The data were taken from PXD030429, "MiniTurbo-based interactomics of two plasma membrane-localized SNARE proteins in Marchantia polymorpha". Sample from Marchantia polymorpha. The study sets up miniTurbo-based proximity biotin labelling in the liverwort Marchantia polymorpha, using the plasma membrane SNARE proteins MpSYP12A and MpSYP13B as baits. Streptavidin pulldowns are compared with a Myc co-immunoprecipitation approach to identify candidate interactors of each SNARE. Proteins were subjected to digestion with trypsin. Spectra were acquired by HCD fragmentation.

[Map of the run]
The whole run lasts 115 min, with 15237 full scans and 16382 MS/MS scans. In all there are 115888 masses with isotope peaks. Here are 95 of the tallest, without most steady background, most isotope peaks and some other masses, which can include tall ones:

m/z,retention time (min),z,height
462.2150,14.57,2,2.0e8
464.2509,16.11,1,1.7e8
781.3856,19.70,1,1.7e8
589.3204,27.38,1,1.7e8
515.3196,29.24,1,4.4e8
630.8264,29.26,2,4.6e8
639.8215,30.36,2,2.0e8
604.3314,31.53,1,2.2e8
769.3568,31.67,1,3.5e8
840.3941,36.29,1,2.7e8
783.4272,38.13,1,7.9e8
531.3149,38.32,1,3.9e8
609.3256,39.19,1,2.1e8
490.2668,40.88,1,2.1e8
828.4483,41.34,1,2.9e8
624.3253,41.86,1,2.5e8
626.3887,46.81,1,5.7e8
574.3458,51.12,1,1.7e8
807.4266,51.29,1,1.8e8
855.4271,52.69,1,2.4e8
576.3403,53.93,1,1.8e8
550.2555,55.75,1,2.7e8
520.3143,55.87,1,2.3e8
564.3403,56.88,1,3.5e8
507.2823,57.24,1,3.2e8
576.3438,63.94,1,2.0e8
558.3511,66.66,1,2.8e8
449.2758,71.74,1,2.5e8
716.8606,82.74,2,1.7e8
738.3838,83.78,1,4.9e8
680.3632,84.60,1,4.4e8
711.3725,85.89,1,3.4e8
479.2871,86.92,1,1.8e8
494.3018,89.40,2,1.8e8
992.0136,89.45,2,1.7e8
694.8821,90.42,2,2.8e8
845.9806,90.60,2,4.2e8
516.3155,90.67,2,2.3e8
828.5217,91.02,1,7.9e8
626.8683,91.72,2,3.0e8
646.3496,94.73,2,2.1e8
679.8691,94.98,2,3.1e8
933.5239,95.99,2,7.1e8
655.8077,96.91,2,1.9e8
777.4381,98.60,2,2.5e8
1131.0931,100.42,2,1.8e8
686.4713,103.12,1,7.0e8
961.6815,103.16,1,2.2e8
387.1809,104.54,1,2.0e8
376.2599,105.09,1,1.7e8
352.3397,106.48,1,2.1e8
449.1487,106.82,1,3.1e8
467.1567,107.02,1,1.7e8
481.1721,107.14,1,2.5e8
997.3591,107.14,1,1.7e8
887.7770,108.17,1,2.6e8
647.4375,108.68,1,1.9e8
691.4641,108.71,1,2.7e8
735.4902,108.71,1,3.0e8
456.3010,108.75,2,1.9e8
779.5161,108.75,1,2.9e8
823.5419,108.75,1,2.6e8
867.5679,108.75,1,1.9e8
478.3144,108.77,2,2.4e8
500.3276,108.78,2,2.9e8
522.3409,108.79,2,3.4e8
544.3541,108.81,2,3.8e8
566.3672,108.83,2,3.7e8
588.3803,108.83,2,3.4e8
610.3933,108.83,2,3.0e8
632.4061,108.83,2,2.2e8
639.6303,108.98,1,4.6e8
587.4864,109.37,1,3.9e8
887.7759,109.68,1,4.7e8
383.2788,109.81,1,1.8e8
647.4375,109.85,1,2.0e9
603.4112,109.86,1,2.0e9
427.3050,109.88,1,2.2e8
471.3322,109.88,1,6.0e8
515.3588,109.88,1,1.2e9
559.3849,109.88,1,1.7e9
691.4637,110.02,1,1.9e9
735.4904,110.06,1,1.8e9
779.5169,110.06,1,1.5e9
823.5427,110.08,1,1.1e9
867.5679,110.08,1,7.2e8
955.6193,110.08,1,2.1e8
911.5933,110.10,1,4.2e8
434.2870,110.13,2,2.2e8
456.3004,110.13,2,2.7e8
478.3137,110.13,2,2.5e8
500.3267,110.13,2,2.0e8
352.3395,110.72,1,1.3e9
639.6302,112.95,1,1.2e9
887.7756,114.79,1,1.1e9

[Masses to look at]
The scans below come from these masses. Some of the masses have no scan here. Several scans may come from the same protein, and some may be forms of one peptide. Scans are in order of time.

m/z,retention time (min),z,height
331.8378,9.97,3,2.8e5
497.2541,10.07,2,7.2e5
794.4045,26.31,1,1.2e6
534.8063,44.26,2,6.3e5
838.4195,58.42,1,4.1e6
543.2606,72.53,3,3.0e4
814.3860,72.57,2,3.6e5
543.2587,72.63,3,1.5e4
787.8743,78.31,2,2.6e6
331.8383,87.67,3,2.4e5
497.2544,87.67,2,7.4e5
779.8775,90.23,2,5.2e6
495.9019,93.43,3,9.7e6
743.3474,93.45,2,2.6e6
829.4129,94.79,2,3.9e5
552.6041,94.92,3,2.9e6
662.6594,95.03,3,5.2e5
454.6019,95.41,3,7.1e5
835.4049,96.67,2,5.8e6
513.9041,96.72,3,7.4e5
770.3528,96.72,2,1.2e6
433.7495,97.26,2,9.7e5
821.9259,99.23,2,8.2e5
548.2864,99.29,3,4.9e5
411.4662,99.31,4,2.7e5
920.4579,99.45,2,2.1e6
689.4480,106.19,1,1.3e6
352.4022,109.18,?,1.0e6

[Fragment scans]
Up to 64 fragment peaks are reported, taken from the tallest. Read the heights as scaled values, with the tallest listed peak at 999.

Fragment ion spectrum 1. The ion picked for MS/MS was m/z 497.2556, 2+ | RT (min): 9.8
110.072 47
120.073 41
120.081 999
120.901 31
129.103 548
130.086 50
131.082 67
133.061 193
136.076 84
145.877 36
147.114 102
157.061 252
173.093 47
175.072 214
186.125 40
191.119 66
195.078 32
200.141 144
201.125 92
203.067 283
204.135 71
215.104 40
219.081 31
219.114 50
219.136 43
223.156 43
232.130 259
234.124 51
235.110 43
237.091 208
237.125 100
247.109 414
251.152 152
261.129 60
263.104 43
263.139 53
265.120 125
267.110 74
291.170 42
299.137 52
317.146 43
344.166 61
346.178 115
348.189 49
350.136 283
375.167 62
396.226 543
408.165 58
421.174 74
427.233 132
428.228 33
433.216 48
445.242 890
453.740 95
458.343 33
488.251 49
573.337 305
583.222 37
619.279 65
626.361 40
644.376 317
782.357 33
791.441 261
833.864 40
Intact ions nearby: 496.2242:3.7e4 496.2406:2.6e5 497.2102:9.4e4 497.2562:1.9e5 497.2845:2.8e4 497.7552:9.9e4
Fragment annotation:
147.114  y1
204.135  y2
291.170  y3
348.189  y4
445.242  y5
573.337  y6
644.376  y7
791.441  y8
396.226  y8++
453.740  y9++
203.067  b2
350.136  b3
421.174  b4
129.103  y1-H2O
130.086  y1-NH3
186.125  y2-H2O
427.233  y5-H2O
626.361  y7-H2O
175.072  a2
488.251  p-H2O++
191.119  internal-FA-CO
200.141  internal-AK
219.114  internal-FA
235.110  internal-DF-CO
263.104  internal-DF
299.137  internal-PGSG
120.081  Imm-F
Best candidate: SDFAKPGSGK [very strong, 99%]
Source protein: Chloride channel protein (Mp_3g25240, A0AAF6B4L8)

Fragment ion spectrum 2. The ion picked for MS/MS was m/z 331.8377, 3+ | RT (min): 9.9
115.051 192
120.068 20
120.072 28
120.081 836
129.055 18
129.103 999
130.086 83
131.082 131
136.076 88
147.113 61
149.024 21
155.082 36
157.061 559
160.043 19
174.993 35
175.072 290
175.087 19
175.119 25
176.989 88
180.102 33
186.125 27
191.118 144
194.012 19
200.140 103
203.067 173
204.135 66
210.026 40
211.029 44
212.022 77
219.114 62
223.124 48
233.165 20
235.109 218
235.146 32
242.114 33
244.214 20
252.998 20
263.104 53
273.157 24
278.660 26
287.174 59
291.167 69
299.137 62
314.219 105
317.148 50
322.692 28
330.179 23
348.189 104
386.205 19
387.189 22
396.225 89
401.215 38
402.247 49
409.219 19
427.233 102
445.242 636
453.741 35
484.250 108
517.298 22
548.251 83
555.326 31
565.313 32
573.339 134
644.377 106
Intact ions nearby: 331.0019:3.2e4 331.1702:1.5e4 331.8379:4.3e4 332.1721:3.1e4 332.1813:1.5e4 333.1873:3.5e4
Same neutral mass as scan 1, at another charge and at about the same time. Recurring here: that scan's y2, y3, y4, y5, y6, y7, y8++ and y9++.
Fragment annotation:
147.113  y1
204.135  y2
291.167  y3
348.189  y4
445.242  y5
223.124  y5++
573.339  y6
287.174  y6++
644.377  y7
322.692  y7++
396.225  y8++
453.741  y9++
203.067  b2
129.103  y1-H2O
130.086  y1-NH3
186.125  y2-H2O
273.157  y3-H2O
330.179  y4-H2O
427.233  y5-H2O
555.326  y6-H2O
278.660  y6-NH3++
175.072  a2
155.082  internal-PG
191.118  internal-FA-CO
200.140  internal-AK
219.114  internal-FA
235.109  internal-DF-CO
242.114  internal-PGS
263.104  internal-DF
299.137  internal-PGSG
120.081  Imm-F
Best candidate: SDFAKPGSGK [very strong, 99%]
Source protein: Chloride channel protein (Mp_3g25240, A0AAF6B4L8)

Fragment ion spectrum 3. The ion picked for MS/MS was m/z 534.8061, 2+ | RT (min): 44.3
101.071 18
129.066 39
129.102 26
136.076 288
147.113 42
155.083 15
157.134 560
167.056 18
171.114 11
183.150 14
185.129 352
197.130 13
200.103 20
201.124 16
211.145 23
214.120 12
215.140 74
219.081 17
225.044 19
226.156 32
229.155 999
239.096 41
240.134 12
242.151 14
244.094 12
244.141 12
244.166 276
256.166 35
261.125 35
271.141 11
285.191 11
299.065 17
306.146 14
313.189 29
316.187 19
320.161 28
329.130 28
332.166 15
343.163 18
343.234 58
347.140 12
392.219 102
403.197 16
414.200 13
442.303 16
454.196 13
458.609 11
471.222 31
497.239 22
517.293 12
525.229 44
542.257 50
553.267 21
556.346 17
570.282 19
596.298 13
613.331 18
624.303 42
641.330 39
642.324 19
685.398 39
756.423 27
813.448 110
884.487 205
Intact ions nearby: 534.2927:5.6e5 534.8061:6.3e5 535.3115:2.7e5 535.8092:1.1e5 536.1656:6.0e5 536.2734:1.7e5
Fragment annotation:
147.113  y1
244.166  y2
343.234  y3
442.303  y4
556.346  y5
756.423  y7
813.448  y8
884.487  y9
185.129  b2
256.166  b3
313.189  b4
129.102  y1-H2O
226.156  y2-H2O
157.134  a2
285.191  a4
101.071  internal-AG-CO
129.066  internal-AG
197.130  internal-VP
200.103  internal-AGA
214.120  internal-NV
242.151  internal-LAG
244.094  internal-EN
343.163  internal-ENV
414.200  internal-AENV
Best candidate: ALAGAENVVPK [very strong, 99%]
Source protein: Uncoupling protein (AXG93_154s1840, A0A176VIK5)

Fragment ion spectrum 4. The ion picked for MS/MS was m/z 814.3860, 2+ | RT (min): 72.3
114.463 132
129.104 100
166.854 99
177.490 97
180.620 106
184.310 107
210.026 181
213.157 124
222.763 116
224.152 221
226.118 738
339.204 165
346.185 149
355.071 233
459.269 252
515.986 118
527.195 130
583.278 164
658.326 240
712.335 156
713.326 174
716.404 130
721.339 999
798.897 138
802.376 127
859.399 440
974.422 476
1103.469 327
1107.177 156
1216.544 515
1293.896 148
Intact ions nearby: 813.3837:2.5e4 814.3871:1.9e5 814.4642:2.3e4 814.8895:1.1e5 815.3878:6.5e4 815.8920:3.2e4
Fragment annotation:
346.185  y3
459.269  y4
802.376  y9
859.399  y10
974.422  y11
1103.469  y12
1216.544  y13
721.339  y15++
712.335  y15-H2O++
226.118  internal-PQ
339.204  internal-PQL
Best candidate: VSPQLEDGGGGGDIGNR [very strong, 99%]
Source protein: Uncharacterized protein (AXG93_2891s1480, A0A176WNF6)

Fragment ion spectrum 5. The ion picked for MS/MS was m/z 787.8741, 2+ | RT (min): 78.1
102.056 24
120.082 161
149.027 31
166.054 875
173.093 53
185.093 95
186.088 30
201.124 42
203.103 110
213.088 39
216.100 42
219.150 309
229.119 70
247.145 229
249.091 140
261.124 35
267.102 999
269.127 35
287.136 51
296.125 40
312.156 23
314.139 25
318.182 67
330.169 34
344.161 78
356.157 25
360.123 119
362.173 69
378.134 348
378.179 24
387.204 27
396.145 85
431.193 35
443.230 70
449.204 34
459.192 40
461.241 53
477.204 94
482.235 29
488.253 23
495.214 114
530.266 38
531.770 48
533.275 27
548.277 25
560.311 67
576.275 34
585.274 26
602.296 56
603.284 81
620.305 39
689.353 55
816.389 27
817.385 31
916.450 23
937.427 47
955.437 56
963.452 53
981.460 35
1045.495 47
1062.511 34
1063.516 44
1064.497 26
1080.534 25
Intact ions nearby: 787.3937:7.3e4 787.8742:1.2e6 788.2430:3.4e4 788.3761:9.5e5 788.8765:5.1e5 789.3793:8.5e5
Fragment annotation:
166.054  y1
267.102  y2
396.145  y3
495.214  y4
247.145  b2
318.182  b3
533.275  b5
620.305  b6
1080.534  b10
203.103  y2-CH4SO
249.091  y2-H2O
378.134  y3-H2O
477.204  y4-H2O
576.275  y5-H2O
602.296  b6-H2O
603.284  b6-NH3
963.452  b9-H2O
1063.516  b10-NH3
219.150  a2
185.093  internal-SP
186.088  internal-AN
201.124  internal-TV
216.100  internal-NT
229.119  internal-VE
261.124  internal-PY
269.127  internal-ANT-H2O
287.136  internal-ANT
312.156  internal-VET-H2O
330.169  internal-VET
344.161  internal-PYT-H2O
362.173  internal-PYT
449.204  internal-TSPY
461.241  internal-PYTV
560.311  internal-PYTVV
689.353  internal-PYTVVE
102.056  Imm-E
120.082  Imm-F
Best candidate: FVANTSPYTVVETM[+15.9949] [very strong, 99%]
Source protein: Chloride channel protein (Mp_3g25240, A0AAF6B4L8)

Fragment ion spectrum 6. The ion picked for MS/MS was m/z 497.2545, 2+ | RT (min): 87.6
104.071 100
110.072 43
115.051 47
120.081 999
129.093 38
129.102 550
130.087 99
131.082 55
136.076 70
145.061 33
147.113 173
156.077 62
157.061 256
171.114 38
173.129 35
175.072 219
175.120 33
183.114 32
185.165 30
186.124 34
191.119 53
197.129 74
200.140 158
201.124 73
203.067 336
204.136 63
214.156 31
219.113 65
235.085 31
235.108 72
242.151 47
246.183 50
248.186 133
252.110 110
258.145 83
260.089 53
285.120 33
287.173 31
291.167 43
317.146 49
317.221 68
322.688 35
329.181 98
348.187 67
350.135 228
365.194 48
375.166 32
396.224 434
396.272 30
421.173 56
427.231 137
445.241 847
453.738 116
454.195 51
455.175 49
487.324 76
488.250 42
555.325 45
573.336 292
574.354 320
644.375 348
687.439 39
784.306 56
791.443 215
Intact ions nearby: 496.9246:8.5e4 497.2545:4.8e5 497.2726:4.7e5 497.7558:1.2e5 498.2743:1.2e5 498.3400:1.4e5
The same precursor as scan 1, but 78 min later. Shared peaks include that scan's y3, y4, y5, y6, y7, y8, y8++ and y9++.
Fragment annotation:
147.113  y1
204.136  y2
291.167  y3
348.187  y4
445.241  y5
573.336  y6
287.173  y6++
644.375  y7
322.688  y7++
791.443  y8
396.224  y8++
453.738  y9++
203.067  b2
350.135  b3
421.173  b4
129.102  y1-H2O
130.087  y1-NH3
186.124  y2-H2O
427.231  y5-H2O
555.325  y6-H2O
175.072  a2
488.250  p-H2O++
145.061  internal-GS
191.119  internal-FA-CO
200.140  internal-AK
219.113  internal-FA
120.081  Imm-F
Best candidate: SDFAKPGSGK [very strong, 99%]
Source protein: Chloride channel protein (Mp_3g25240, A0AAF6B4L8)

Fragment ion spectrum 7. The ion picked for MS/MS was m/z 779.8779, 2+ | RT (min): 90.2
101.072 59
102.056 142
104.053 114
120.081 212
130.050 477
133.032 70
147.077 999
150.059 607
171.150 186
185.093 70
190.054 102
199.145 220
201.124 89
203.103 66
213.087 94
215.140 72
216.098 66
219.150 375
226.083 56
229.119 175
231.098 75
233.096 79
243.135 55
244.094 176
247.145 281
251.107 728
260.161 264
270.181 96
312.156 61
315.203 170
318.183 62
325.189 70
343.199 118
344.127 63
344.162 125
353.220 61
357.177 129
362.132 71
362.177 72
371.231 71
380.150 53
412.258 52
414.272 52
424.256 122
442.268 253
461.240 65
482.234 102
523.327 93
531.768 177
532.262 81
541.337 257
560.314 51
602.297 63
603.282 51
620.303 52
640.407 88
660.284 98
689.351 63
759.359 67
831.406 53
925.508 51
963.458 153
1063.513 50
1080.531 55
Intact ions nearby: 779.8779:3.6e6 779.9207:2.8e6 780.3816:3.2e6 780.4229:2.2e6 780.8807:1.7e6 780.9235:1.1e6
Compared with scan 5, the neutral mass is about 15.99 Da lighter. Recurring here: that scan's b2, b3, b6 and b10. Moved by the same mass: that scan's y1 to 150.059, y2 to 251.107, y3 to 380.150.
Fragment annotation:
150.059  y1
251.107  y2
380.150  y3
247.145  b2
318.183  b3
620.303  b6
1080.531  b10
233.096  y2-H2O
602.297  b6-H2O
603.282  b6-NH3
963.458  b9-H2O
1063.513  b10-NH3
219.150  a2
461.240  internal-PYTV
560.314  internal-PYTVV
689.351  internal-PYTVVE
102.056  Imm-E
104.053  Imm-M
120.081  Imm-F
Best candidate: FVANTSPYTVVETM [very strong, 99%]
Source protein: Chloride channel protein (Mp_3g25240, A0AAF6B4L8)

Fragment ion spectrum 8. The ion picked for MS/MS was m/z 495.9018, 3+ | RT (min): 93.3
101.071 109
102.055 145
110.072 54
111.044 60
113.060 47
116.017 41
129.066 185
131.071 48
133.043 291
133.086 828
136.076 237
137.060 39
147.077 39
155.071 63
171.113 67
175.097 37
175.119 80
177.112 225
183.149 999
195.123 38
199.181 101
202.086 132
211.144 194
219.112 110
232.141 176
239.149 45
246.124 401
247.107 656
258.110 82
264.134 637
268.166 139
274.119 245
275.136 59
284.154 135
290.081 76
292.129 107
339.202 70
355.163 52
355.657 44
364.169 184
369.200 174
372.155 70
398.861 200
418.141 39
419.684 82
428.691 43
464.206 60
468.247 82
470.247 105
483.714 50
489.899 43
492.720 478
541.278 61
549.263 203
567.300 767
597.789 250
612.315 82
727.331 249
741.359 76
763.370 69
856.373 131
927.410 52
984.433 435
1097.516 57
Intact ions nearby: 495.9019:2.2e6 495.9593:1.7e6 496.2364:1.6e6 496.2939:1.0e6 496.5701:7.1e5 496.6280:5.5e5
Fragment annotation:
175.119  y1
232.141  y2
369.200  y3
470.247  y4
567.300  y5
284.154  y5++
727.331  y6
364.169  y6++
856.373  y7
428.691  y7++
927.410  y8
464.206  y8++
984.433  y9
492.720  y9++
1097.516  y10
549.263  y10++
597.789  y11++
398.861  y11+++
292.129  b2
355.163  y6-H2O++
355.657  y6-NH3++
419.684  y7-H2O++
483.714  y9-H2O++
274.119  b2-H2O
372.155  b3-NH3
541.278  b5-H2O
612.315  b6-H2O
741.359  b7-H2O
101.071  a1
264.134  a2
489.899  p-H2O+++
129.066  internal-GA
171.113  internal-IG
183.149  internal-PI-CO
211.144  internal-PI
258.110  internal-GAE
268.166  internal-PIG
290.081  internal-EC[+57.0215]
339.202  internal-PIGA
418.141  internal-GAEC[+57.0215]
468.247  internal-PIGAE
102.055  Imm-E
110.072  Imm-H
133.043  Imm-C(cam)
136.076  Imm-Y
Best candidate: QYPIGAEC[+57.0215]PTHGR [very strong, 99%]
Source protein: Chloride channel protein (Mp_3g25240, A0AAF6B4L8)

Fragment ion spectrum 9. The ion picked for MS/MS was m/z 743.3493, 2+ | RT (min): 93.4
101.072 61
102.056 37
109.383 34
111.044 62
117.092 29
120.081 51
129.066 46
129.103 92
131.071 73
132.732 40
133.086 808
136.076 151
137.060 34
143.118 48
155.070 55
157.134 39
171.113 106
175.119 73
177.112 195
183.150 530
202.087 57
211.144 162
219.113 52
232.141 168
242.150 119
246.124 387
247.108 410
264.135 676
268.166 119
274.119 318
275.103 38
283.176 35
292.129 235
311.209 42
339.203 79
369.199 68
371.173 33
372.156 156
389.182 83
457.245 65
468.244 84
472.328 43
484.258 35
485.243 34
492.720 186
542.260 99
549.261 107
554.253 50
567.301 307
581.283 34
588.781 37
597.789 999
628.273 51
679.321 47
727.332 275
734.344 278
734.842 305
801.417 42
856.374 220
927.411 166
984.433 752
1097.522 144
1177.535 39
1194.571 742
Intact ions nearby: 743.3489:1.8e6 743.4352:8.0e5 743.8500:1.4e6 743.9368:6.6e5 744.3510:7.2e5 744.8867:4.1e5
The same neutral mass as scan 8, in a different charge state and at about the same time. Recurring here: that scan's y6, y7, y8, y9, y9++, y10, y10++ and y11++.
Fragment annotation:
175.119  y1
232.141  y2
369.199  y3
567.301  y5
727.332  y6
856.374  y7
927.411  y8
984.433  y9
492.720  y9++
1097.522  y10
549.261  y10++
1194.571  y11
597.789  y11++
679.321  y12++
292.129  b2
389.182  b3
1177.535  y11-NH3
588.781  y11-H2O++
274.119  b2-H2O
275.103  b2-NH3
371.173  b3-H2O
372.156  b3-NH3
484.258  b4-H2O
485.243  b4-NH3
542.260  b5-NH3
101.072  a1
264.135  a2
734.344  p-H2O++
734.842  p-NH3++
129.066  internal-GA
143.118  internal-IG-CO
171.113  internal-IG
183.150  internal-PI-CO
211.144  internal-PI
242.150  internal-IGA
268.166  internal-PIG
339.203  internal-PIGA
468.244  internal-PIGAE
628.273  internal-PIGAEC[+57.0215]
102.056  Imm-E
136.076  Imm-Y
Best candidate: QYPIGAEC[+57.0215]PTHGR [very strong, 99%]
Source protein: Chloride channel protein (Mp_3g25240, A0AAF6B4L8)

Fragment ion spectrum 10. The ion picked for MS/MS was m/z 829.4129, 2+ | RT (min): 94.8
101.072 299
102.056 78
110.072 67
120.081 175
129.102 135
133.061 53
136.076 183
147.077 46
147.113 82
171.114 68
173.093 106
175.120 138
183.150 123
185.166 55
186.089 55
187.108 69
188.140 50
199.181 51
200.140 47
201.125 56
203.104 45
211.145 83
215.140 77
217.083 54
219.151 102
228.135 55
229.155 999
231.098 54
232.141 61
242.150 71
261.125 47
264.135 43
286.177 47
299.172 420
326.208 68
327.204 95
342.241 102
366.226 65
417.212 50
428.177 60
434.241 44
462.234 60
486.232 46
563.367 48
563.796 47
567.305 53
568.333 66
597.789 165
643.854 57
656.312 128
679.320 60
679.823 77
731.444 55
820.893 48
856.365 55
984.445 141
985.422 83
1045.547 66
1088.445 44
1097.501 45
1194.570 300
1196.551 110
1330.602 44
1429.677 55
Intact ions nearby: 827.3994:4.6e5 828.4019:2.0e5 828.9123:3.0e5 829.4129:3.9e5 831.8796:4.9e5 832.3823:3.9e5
Fragment annotation:
175.120  y1
232.141  y2
567.305  y5
856.365  y7
984.445  y9
1097.501  y10
1194.570  y11
597.789  y11++
679.320  y12++
171.114  b2
299.172  b3
462.234  b4
434.241  a4
242.150  internal-IGA
101.072  Imm-Q
102.056  Imm-E
110.072  Imm-H
136.076  Imm-Y
679.823  y12++ isotope
Best candidate: IGQYPIGAEC[+57.0215]PTHGR via the M+2 peak [strong, 90%]
Source protein: Chloride channel protein (Mp_3g25240, A0AAF6B4L8)

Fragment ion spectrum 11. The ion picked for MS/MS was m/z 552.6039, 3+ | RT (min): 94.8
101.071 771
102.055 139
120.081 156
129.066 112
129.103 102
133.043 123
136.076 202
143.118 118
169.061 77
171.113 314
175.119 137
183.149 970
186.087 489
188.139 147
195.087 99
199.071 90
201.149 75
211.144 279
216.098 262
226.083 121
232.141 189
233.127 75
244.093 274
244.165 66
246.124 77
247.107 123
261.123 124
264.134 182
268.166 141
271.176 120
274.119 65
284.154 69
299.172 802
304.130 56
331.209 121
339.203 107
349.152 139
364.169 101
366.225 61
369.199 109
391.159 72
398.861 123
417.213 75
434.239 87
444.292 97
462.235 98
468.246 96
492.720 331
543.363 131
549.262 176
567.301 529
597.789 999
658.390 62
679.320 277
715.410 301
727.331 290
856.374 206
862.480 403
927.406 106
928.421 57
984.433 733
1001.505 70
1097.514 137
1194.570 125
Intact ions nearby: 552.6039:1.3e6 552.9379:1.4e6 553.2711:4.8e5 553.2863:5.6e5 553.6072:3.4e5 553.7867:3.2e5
Compared with scan 9, this peptide measures about 170.11 Da heavier. Shared peaks include scan 9's y8, y9, y9++, y10, y10++, y11, y11++ and y12++. Shifted by that mass: scan 9's b2 to 462.235 (b4 here).
Fragment annotation:
175.119  y1
232.141  y2
369.199  y3
567.301  y5
284.154  y5++
727.331  y6
364.169  y6++
856.374  y7
927.406  y8
984.433  y9
492.720  y9++
1097.514  y10
549.262  y10++
1194.570  y11
597.789  y11++
679.320  y12++
171.113  b2
299.172  b3
462.235  b4
143.118  a2
271.176  a3
434.239  a4
129.066  internal-GA
183.149  internal-PI-CO
186.087  internal-GQ
195.087  internal-HG
211.144  internal-PI
233.127  internal-YP-CO
261.123  internal-YP
268.166  internal-PIG
339.203  internal-PIGA
349.152  internal-GQY
468.246  internal-PIGAE
101.071  Imm-Q
102.055  Imm-E
133.043  Imm-C(cam)
136.076  Imm-Y
Best candidate: IGQYPIGAEC[+57.0215]PTHGR [very strong, 99%]
Source protein: Chloride channel protein (Mp_3g25240, A0AAF6B4L8)
Probably mixed in: NEFGDVIGVR/2 at m/z 553.29, with b2 244.093, y3 331.209, b3 391.159, y4 444.292, y5 543.363, y6 658.390, y7 715.410, y8 862.480

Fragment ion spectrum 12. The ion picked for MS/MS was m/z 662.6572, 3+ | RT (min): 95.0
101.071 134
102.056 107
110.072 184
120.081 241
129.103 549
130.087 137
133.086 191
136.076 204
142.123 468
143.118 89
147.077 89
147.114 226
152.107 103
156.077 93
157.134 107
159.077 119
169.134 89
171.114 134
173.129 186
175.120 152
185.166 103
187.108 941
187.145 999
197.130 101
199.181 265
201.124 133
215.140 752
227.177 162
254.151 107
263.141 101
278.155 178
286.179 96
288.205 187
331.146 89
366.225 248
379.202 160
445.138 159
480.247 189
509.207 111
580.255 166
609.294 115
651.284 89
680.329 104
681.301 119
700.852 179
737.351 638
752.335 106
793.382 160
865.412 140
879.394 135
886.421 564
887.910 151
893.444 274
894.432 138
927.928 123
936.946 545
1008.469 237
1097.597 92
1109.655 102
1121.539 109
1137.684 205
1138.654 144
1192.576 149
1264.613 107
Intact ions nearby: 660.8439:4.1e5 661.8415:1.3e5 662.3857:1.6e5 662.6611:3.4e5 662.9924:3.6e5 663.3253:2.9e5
Fragment annotation:
147.114  y1
278.155  y2
379.202  y3
480.247  y4
609.294  y5
680.329  y6
737.351  y7
893.444  y9
1008.469  y10
1192.576  y12
700.852  y14++
793.382  y17++
886.421  y19++
936.946  y20++
215.140  b2
865.412  b10
129.103  y1-H2O
130.087  y1-NH3
927.928  y20-H2O++
197.130  b2-H2O
254.151  b3-H2O
187.145  a2
159.077  internal-TG
102.056  Imm-E
110.072  Imm-H
Best candidate: ITGEGGAHAAIDGVGAETTMK [very strong, 99%]
Source protein: Uncharacterized protein (AXG93_1626s1070, A0A176W7N7)

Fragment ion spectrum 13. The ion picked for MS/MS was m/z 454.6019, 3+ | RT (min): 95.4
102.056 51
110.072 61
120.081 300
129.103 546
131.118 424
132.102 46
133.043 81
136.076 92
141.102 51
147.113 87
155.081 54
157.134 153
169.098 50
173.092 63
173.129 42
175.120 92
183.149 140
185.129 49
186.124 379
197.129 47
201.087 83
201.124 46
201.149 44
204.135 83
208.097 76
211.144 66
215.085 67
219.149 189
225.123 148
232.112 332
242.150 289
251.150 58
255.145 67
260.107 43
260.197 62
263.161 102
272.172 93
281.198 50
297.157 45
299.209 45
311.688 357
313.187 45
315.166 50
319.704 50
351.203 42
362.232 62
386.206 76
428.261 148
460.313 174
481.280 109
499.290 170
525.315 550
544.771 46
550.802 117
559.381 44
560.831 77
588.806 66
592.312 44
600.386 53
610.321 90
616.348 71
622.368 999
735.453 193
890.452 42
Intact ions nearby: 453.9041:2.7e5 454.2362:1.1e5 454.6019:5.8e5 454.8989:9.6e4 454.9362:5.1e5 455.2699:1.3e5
Fragment annotation:
175.120  y1
272.172  y2
186.124  y3++
428.261  y4
525.315  y5
263.161  y5++
622.368  y6
311.688  y6++
735.453  y7
560.831  y11++
242.150  b2
313.187  b3
255.145  y2-NH3
616.348  y12-NH3++
225.123  b2-NH3
610.321  b6-NH3
155.081  internal-PG
173.092  internal-AE-CO
183.149  internal-LP-CO
197.129  internal-VP
201.087  internal-AE
211.144  internal-LP
297.157  internal-EGK-H2O
299.209  internal-GKL
315.166  internal-EGK
351.203  internal-PPGV
386.206  internal-AEGK
102.056  Imm-E
Best candidate: LQAEGKLPPGVPR [very strong, 99%]
Source protein: Uncoupling protein (AXG93_154s1840, A0A176VIK5)

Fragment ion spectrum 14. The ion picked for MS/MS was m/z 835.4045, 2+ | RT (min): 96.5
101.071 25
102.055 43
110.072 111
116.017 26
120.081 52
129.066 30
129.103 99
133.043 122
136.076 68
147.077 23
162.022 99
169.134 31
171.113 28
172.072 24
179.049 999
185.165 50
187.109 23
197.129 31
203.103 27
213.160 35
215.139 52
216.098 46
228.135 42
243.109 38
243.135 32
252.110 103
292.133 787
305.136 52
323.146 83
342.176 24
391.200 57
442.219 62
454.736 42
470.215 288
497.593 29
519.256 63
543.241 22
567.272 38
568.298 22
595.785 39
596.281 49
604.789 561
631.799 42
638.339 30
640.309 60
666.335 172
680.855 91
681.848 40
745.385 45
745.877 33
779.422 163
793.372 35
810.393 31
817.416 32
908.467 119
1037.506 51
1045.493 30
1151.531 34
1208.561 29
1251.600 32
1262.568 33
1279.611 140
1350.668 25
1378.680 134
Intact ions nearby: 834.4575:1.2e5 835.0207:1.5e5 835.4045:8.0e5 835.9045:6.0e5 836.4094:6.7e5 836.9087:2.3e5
Fragment annotation:
179.049  y1
292.133  y2
391.200  y3
519.256  y5
252.110  b2
323.146  b3
470.215  b4
567.272  b5
666.335  b6
779.422  b7
908.467  b8
454.736  b8++
1037.506  b9
1208.561  b11
604.789  b11++
1279.611  b12
640.309  b12++
1378.680  b13
305.136  b3-H2O
595.785  b11-H2O++
596.281  b11-NH3++
1262.568  b12-NH3
631.799  b12-NH3++
442.219  a4
638.339  a6
101.071  internal-GA-CO
129.066  internal-GA
169.134  internal-PV-CO
171.113  internal-AV
172.072  internal-NG
185.165  internal-VL-CO
197.129  internal-PV
213.160  internal-VL
215.139  internal-LE-CO
228.135  internal-GAV
243.109  internal-NGA
243.135  internal-LE
342.176  internal-NGAV
568.298  internal-PVLEE
102.055  Imm-E
110.072  Imm-H
120.081  Imm-F
133.043  Imm-C(cam)
Best candidate: HNAFPVLEENGAVLC[+57.0215] [very strong, 99%]
Source protein: Chloride channel protein (Mp_3g25240, A0AAF6B4L8)

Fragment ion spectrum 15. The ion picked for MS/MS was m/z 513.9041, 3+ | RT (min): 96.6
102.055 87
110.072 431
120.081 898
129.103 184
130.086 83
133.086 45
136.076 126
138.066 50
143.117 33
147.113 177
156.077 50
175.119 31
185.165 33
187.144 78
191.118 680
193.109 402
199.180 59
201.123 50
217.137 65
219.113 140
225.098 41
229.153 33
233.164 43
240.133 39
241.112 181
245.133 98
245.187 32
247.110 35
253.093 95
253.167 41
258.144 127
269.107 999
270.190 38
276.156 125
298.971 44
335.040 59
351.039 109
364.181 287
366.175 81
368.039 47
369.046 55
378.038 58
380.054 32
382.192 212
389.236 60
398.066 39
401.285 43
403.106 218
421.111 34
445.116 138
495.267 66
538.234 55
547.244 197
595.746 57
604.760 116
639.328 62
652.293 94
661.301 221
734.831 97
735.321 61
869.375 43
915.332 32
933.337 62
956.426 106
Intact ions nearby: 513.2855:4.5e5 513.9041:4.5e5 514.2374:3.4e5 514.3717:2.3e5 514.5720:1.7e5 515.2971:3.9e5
Fragment annotation:
147.113  y1
276.156  y2
389.236  y3
639.328  y5
869.375  y7
956.426  y8
547.244  y9++
604.760  y10++
661.301  y11++
734.831  y12++
219.113  b2
129.103  y1-H2O
130.086  y1-NH3
258.144  y2-H2O
538.234  y9-H2O++
595.746  y10-H2O++
652.293  y11-H2O++
191.118  a2
225.098  internal-HS
253.093  internal-DH
366.175  internal-LDH
102.055  Imm-E
110.072  Imm-H
120.081  Imm-F
136.076  Imm-Y
Best candidate: AFLDHSDDSYIEK [very strong, 99%]
Source protein: Chloride channel protein (Mp_3g25240, A0AAF6B4L8)

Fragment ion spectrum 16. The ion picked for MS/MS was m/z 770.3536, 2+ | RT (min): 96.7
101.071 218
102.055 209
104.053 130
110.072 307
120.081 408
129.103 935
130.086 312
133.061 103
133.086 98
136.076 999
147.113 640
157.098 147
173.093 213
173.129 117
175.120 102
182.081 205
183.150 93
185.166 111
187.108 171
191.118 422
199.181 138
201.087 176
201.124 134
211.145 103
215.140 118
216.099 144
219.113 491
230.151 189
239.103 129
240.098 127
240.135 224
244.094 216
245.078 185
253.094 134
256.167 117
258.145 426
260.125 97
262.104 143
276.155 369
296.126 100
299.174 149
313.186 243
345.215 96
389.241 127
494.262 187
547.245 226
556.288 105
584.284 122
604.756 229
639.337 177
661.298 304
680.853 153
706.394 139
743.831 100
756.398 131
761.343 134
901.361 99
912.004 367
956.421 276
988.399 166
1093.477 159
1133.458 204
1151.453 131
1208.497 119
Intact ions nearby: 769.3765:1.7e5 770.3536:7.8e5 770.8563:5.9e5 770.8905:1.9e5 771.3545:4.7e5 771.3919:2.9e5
Same neutral mass as scan 15, at another charge and at about the same time. The peaks in common include scan 15's y1, y2, y3, y5, y8, y9++, y10++ and y11++.
Fragment annotation:
147.113  y1
276.155  y2
389.241  y3
639.337  y5
956.421  y8
1093.477  y9
547.245  y9++
1208.497  y10
604.756  y10++
661.298  y11++
219.113  b2
584.284  b5
901.361  b8
988.399  b9
1151.453  b10
129.103  y1-H2O
130.086  y1-NH3
258.145  y2-H2O
1133.458  b10-H2O
191.118  a2
556.288  a5
761.343  p-H2O++
253.094  internal-DH
102.055  Imm-E
110.072  Imm-H
120.081  Imm-F
136.076  Imm-Y
Best candidate: AFLDHSDDSYIEK [very strong, 99%]
Source protein: Chloride channel protein (Mp_3g25240, A0AAF6B4L8)

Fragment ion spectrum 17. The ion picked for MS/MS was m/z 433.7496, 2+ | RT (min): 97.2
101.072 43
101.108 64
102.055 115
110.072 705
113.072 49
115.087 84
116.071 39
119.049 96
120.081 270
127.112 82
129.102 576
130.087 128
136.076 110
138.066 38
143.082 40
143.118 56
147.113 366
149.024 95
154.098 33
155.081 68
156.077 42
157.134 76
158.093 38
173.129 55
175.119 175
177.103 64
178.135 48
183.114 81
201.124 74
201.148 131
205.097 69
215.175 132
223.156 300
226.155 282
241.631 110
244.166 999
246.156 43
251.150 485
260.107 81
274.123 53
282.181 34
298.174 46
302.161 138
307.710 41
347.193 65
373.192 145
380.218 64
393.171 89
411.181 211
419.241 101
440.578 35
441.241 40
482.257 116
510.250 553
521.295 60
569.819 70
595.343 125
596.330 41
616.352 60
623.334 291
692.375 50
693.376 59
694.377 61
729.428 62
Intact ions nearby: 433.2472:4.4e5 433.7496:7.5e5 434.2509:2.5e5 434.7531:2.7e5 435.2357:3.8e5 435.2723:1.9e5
Fragment annotation:
147.113  y1
244.166  y2
616.352  y5
729.428  y6
251.150  b2
411.181  b3
510.250  b4
623.334  b5
129.102  y1-H2O
130.087  y1-NH3
226.155  y2-H2O
393.171  b3-H2O
223.156  a2
482.257  a4
595.343  a5
260.107  internal-C[+57.0215]V
274.123  internal-LC[+57.0215]
373.192  internal-LC[+57.0215]V
101.108  Imm-K
110.072  Imm-H
Best candidate: HLC[+57.0215]VIPK [very strong, 99%]
Source protein: Chloride channel protein (Mp_3g25240, A0AAF6B4L8)

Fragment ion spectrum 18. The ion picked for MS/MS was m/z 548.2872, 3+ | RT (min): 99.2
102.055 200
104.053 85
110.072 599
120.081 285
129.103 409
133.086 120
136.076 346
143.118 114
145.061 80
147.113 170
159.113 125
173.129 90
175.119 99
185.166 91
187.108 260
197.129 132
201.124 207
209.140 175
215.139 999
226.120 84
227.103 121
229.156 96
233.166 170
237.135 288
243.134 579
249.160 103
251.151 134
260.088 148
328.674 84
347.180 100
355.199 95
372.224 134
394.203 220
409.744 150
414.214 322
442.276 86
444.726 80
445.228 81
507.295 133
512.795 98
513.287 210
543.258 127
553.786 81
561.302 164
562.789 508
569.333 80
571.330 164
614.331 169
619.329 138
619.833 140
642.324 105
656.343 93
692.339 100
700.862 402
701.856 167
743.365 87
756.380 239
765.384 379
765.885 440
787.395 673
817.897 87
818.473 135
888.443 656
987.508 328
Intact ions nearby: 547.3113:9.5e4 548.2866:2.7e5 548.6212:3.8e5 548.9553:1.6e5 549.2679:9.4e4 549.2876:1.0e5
Fragment annotation:
147.113  y1
561.302  y4
787.395  y6
394.203  y6++
888.443  y7
444.726  y7++
987.508  y8
562.789  y9++
619.329  y10++
700.862  y11++
765.384  y12++
243.134  b2
656.343  b5
328.674  b5++
129.103  y1-H2O
553.786  y9-H2O++
756.380  y12-H2O++
215.139  a2
173.129  internal-VT-CO
201.124  internal-VT
209.140  internal-HV-CO
227.103  internal-PE
237.135  internal-HV
251.151  internal-LH
414.214  internal-YLH
543.258  internal-EYLH
102.055  Imm-E
110.072  Imm-H
136.076  Imm-Y
445.228  y7++ isotope
619.833  y10++ isotope
765.885  y12++ isotope
Best candidate: IEYLHVTPEEREK [very strong, 99%]
Source protein: Chloride channel protein (Mp_3g25240, A0AAF6B4L8)

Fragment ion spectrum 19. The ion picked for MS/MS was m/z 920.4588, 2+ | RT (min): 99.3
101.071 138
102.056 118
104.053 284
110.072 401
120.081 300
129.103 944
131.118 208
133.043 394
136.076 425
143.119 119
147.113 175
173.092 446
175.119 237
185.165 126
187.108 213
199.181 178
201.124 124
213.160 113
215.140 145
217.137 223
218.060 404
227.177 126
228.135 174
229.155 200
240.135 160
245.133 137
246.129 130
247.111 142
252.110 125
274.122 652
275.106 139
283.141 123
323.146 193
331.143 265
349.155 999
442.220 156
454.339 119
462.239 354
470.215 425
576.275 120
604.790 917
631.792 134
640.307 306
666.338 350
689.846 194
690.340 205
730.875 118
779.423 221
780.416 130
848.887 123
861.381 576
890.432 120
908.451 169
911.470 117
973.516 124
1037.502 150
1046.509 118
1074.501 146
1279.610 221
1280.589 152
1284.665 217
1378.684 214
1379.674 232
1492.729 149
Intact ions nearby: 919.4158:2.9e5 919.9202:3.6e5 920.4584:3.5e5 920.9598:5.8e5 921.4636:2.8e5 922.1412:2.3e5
Compared with scan 14, this peptide measures about 170.11 Da heavier. The peaks in common include scan 14's b4, b6, b7, b9, b11++, b12, b12++ and b13. Shifted by that mass: that scan's y1 to 349.155 (y3 here), y2 to 462.239 (y4 here).
Fragment annotation:
349.155  y3
462.239  y4
252.110  b2
323.146  b3
470.215  b4
666.338  b6
779.423  b7
1037.502  b9
576.275  b10++
604.790  b11++
1279.610  b12
640.307  b12++
1378.684  b13
689.846  b13++
331.143  y3-H2O
631.792  b12-NH3++
442.220  a4
228.135  internal-GAV
102.056  Imm-E
110.072  Imm-H
120.081  Imm-F
133.043  Imm-C(cam)
Best candidate: HNAFPVLEENGAVLC[+57.0215]GL [very strong, 99%]
Source protein: Chloride channel protein (Mp_3g25240, A0AAF6B4L8)

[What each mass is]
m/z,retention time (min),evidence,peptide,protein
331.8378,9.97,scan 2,SDFAKPGSGK,Chloride channel protein (A0AAF6B4L8)
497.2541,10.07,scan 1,SDFAKPGSGK,Chloride channel protein (A0AAF6B4L8)
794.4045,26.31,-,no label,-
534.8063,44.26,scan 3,ALAGAENVVPK,Uncoupling protein (A0A176VIK5)
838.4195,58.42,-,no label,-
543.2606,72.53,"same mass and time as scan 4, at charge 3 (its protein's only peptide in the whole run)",VSPQLEDGGGGGDIGNR,Uncharacterized protein (A0A176WNF6) (rests on one peptide)
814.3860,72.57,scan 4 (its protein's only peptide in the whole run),VSPQLEDGGGGGDIGNR,Uncharacterized protein (A0A176WNF6) (rests on one peptide)
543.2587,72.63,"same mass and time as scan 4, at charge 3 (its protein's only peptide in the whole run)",VSPQLEDGGGGGDIGNR,Uncharacterized protein (A0A176WNF6) (rests on one peptide)
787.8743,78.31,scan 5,FVANTSPYTVVETM[+15.9949],Chloride channel protein (A0AAF6B4L8)
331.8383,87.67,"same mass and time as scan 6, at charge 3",SDFAKPGSGK,Chloride channel protein (A0AAF6B4L8)
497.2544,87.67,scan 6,SDFAKPGSGK,Chloride channel protein (A0AAF6B4L8)
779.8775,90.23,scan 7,FVANTSPYTVVETM,Chloride channel protein (A0AAF6B4L8)
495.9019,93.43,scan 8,QYPIGAEC[+57.0215]PTHGR,Chloride channel protein (A0AAF6B4L8)
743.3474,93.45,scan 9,QYPIGAEC[+57.0215]PTHGR,Chloride channel protein (A0AAF6B4L8)
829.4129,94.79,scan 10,IGQYPIGAEC[+57.0215]PTHGR via the M+2 peak,Chloride channel protein (A0AAF6B4L8)
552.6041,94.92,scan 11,IGQYPIGAEC[+57.0215]PTHGR,Chloride channel protein (A0AAF6B4L8)
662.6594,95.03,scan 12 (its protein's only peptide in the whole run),ITGEGGAHAAIDGVGAETTMK,Uncharacterized protein (A0A176W7N7) (rests on one peptide)
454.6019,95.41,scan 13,LQAEGKLPPGVPR,Uncoupling protein (A0A176VIK5)
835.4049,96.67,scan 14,HNAFPVLEENGAVLC[+57.0215],Chloride channel protein (A0AAF6B4L8)
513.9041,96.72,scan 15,AFLDHSDDSYIEK,Chloride channel protein (A0AAF6B4L8)
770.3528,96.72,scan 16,AFLDHSDDSYIEK,Chloride channel protein (A0AAF6B4L8)
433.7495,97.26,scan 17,HLC[+57.0215]VIPK,Chloride channel protein (A0AAF6B4L8)
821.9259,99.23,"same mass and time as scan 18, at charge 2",IEYLHVTPEEREK,Chloride channel protein (A0AAF6B4L8)
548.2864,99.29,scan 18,IEYLHVTPEEREK,Chloride channel protein (A0AAF6B4L8)
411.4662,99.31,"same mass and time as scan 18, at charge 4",IEYLHVTPEEREK,Chloride channel protein (A0AAF6B4L8)
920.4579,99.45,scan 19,HNAFPVLEENGAVLC[+57.0215]GL,Chloride channel protein (A0AAF6B4L8)
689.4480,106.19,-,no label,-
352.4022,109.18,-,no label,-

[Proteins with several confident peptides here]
- Scans 1, 2, 5, 6, 7, 8, 9, 10, 11, 14, 15, 16, 17, 18 and 19: 9 peptides of Chloride channel protein (Mp_3g25240, A0AAF6B4L8). These scans cover residues 421-435, 646-662, 676-688, 695-704, 708-720, 726-739 and 755-761 of its 792 residues.
- Scans 3 and 13: 2 peptides of Uncoupling protein (AXG93_154s1840, A0A176VIK5). These scans cover residues 184-194 and 282-294 of its 480 residues.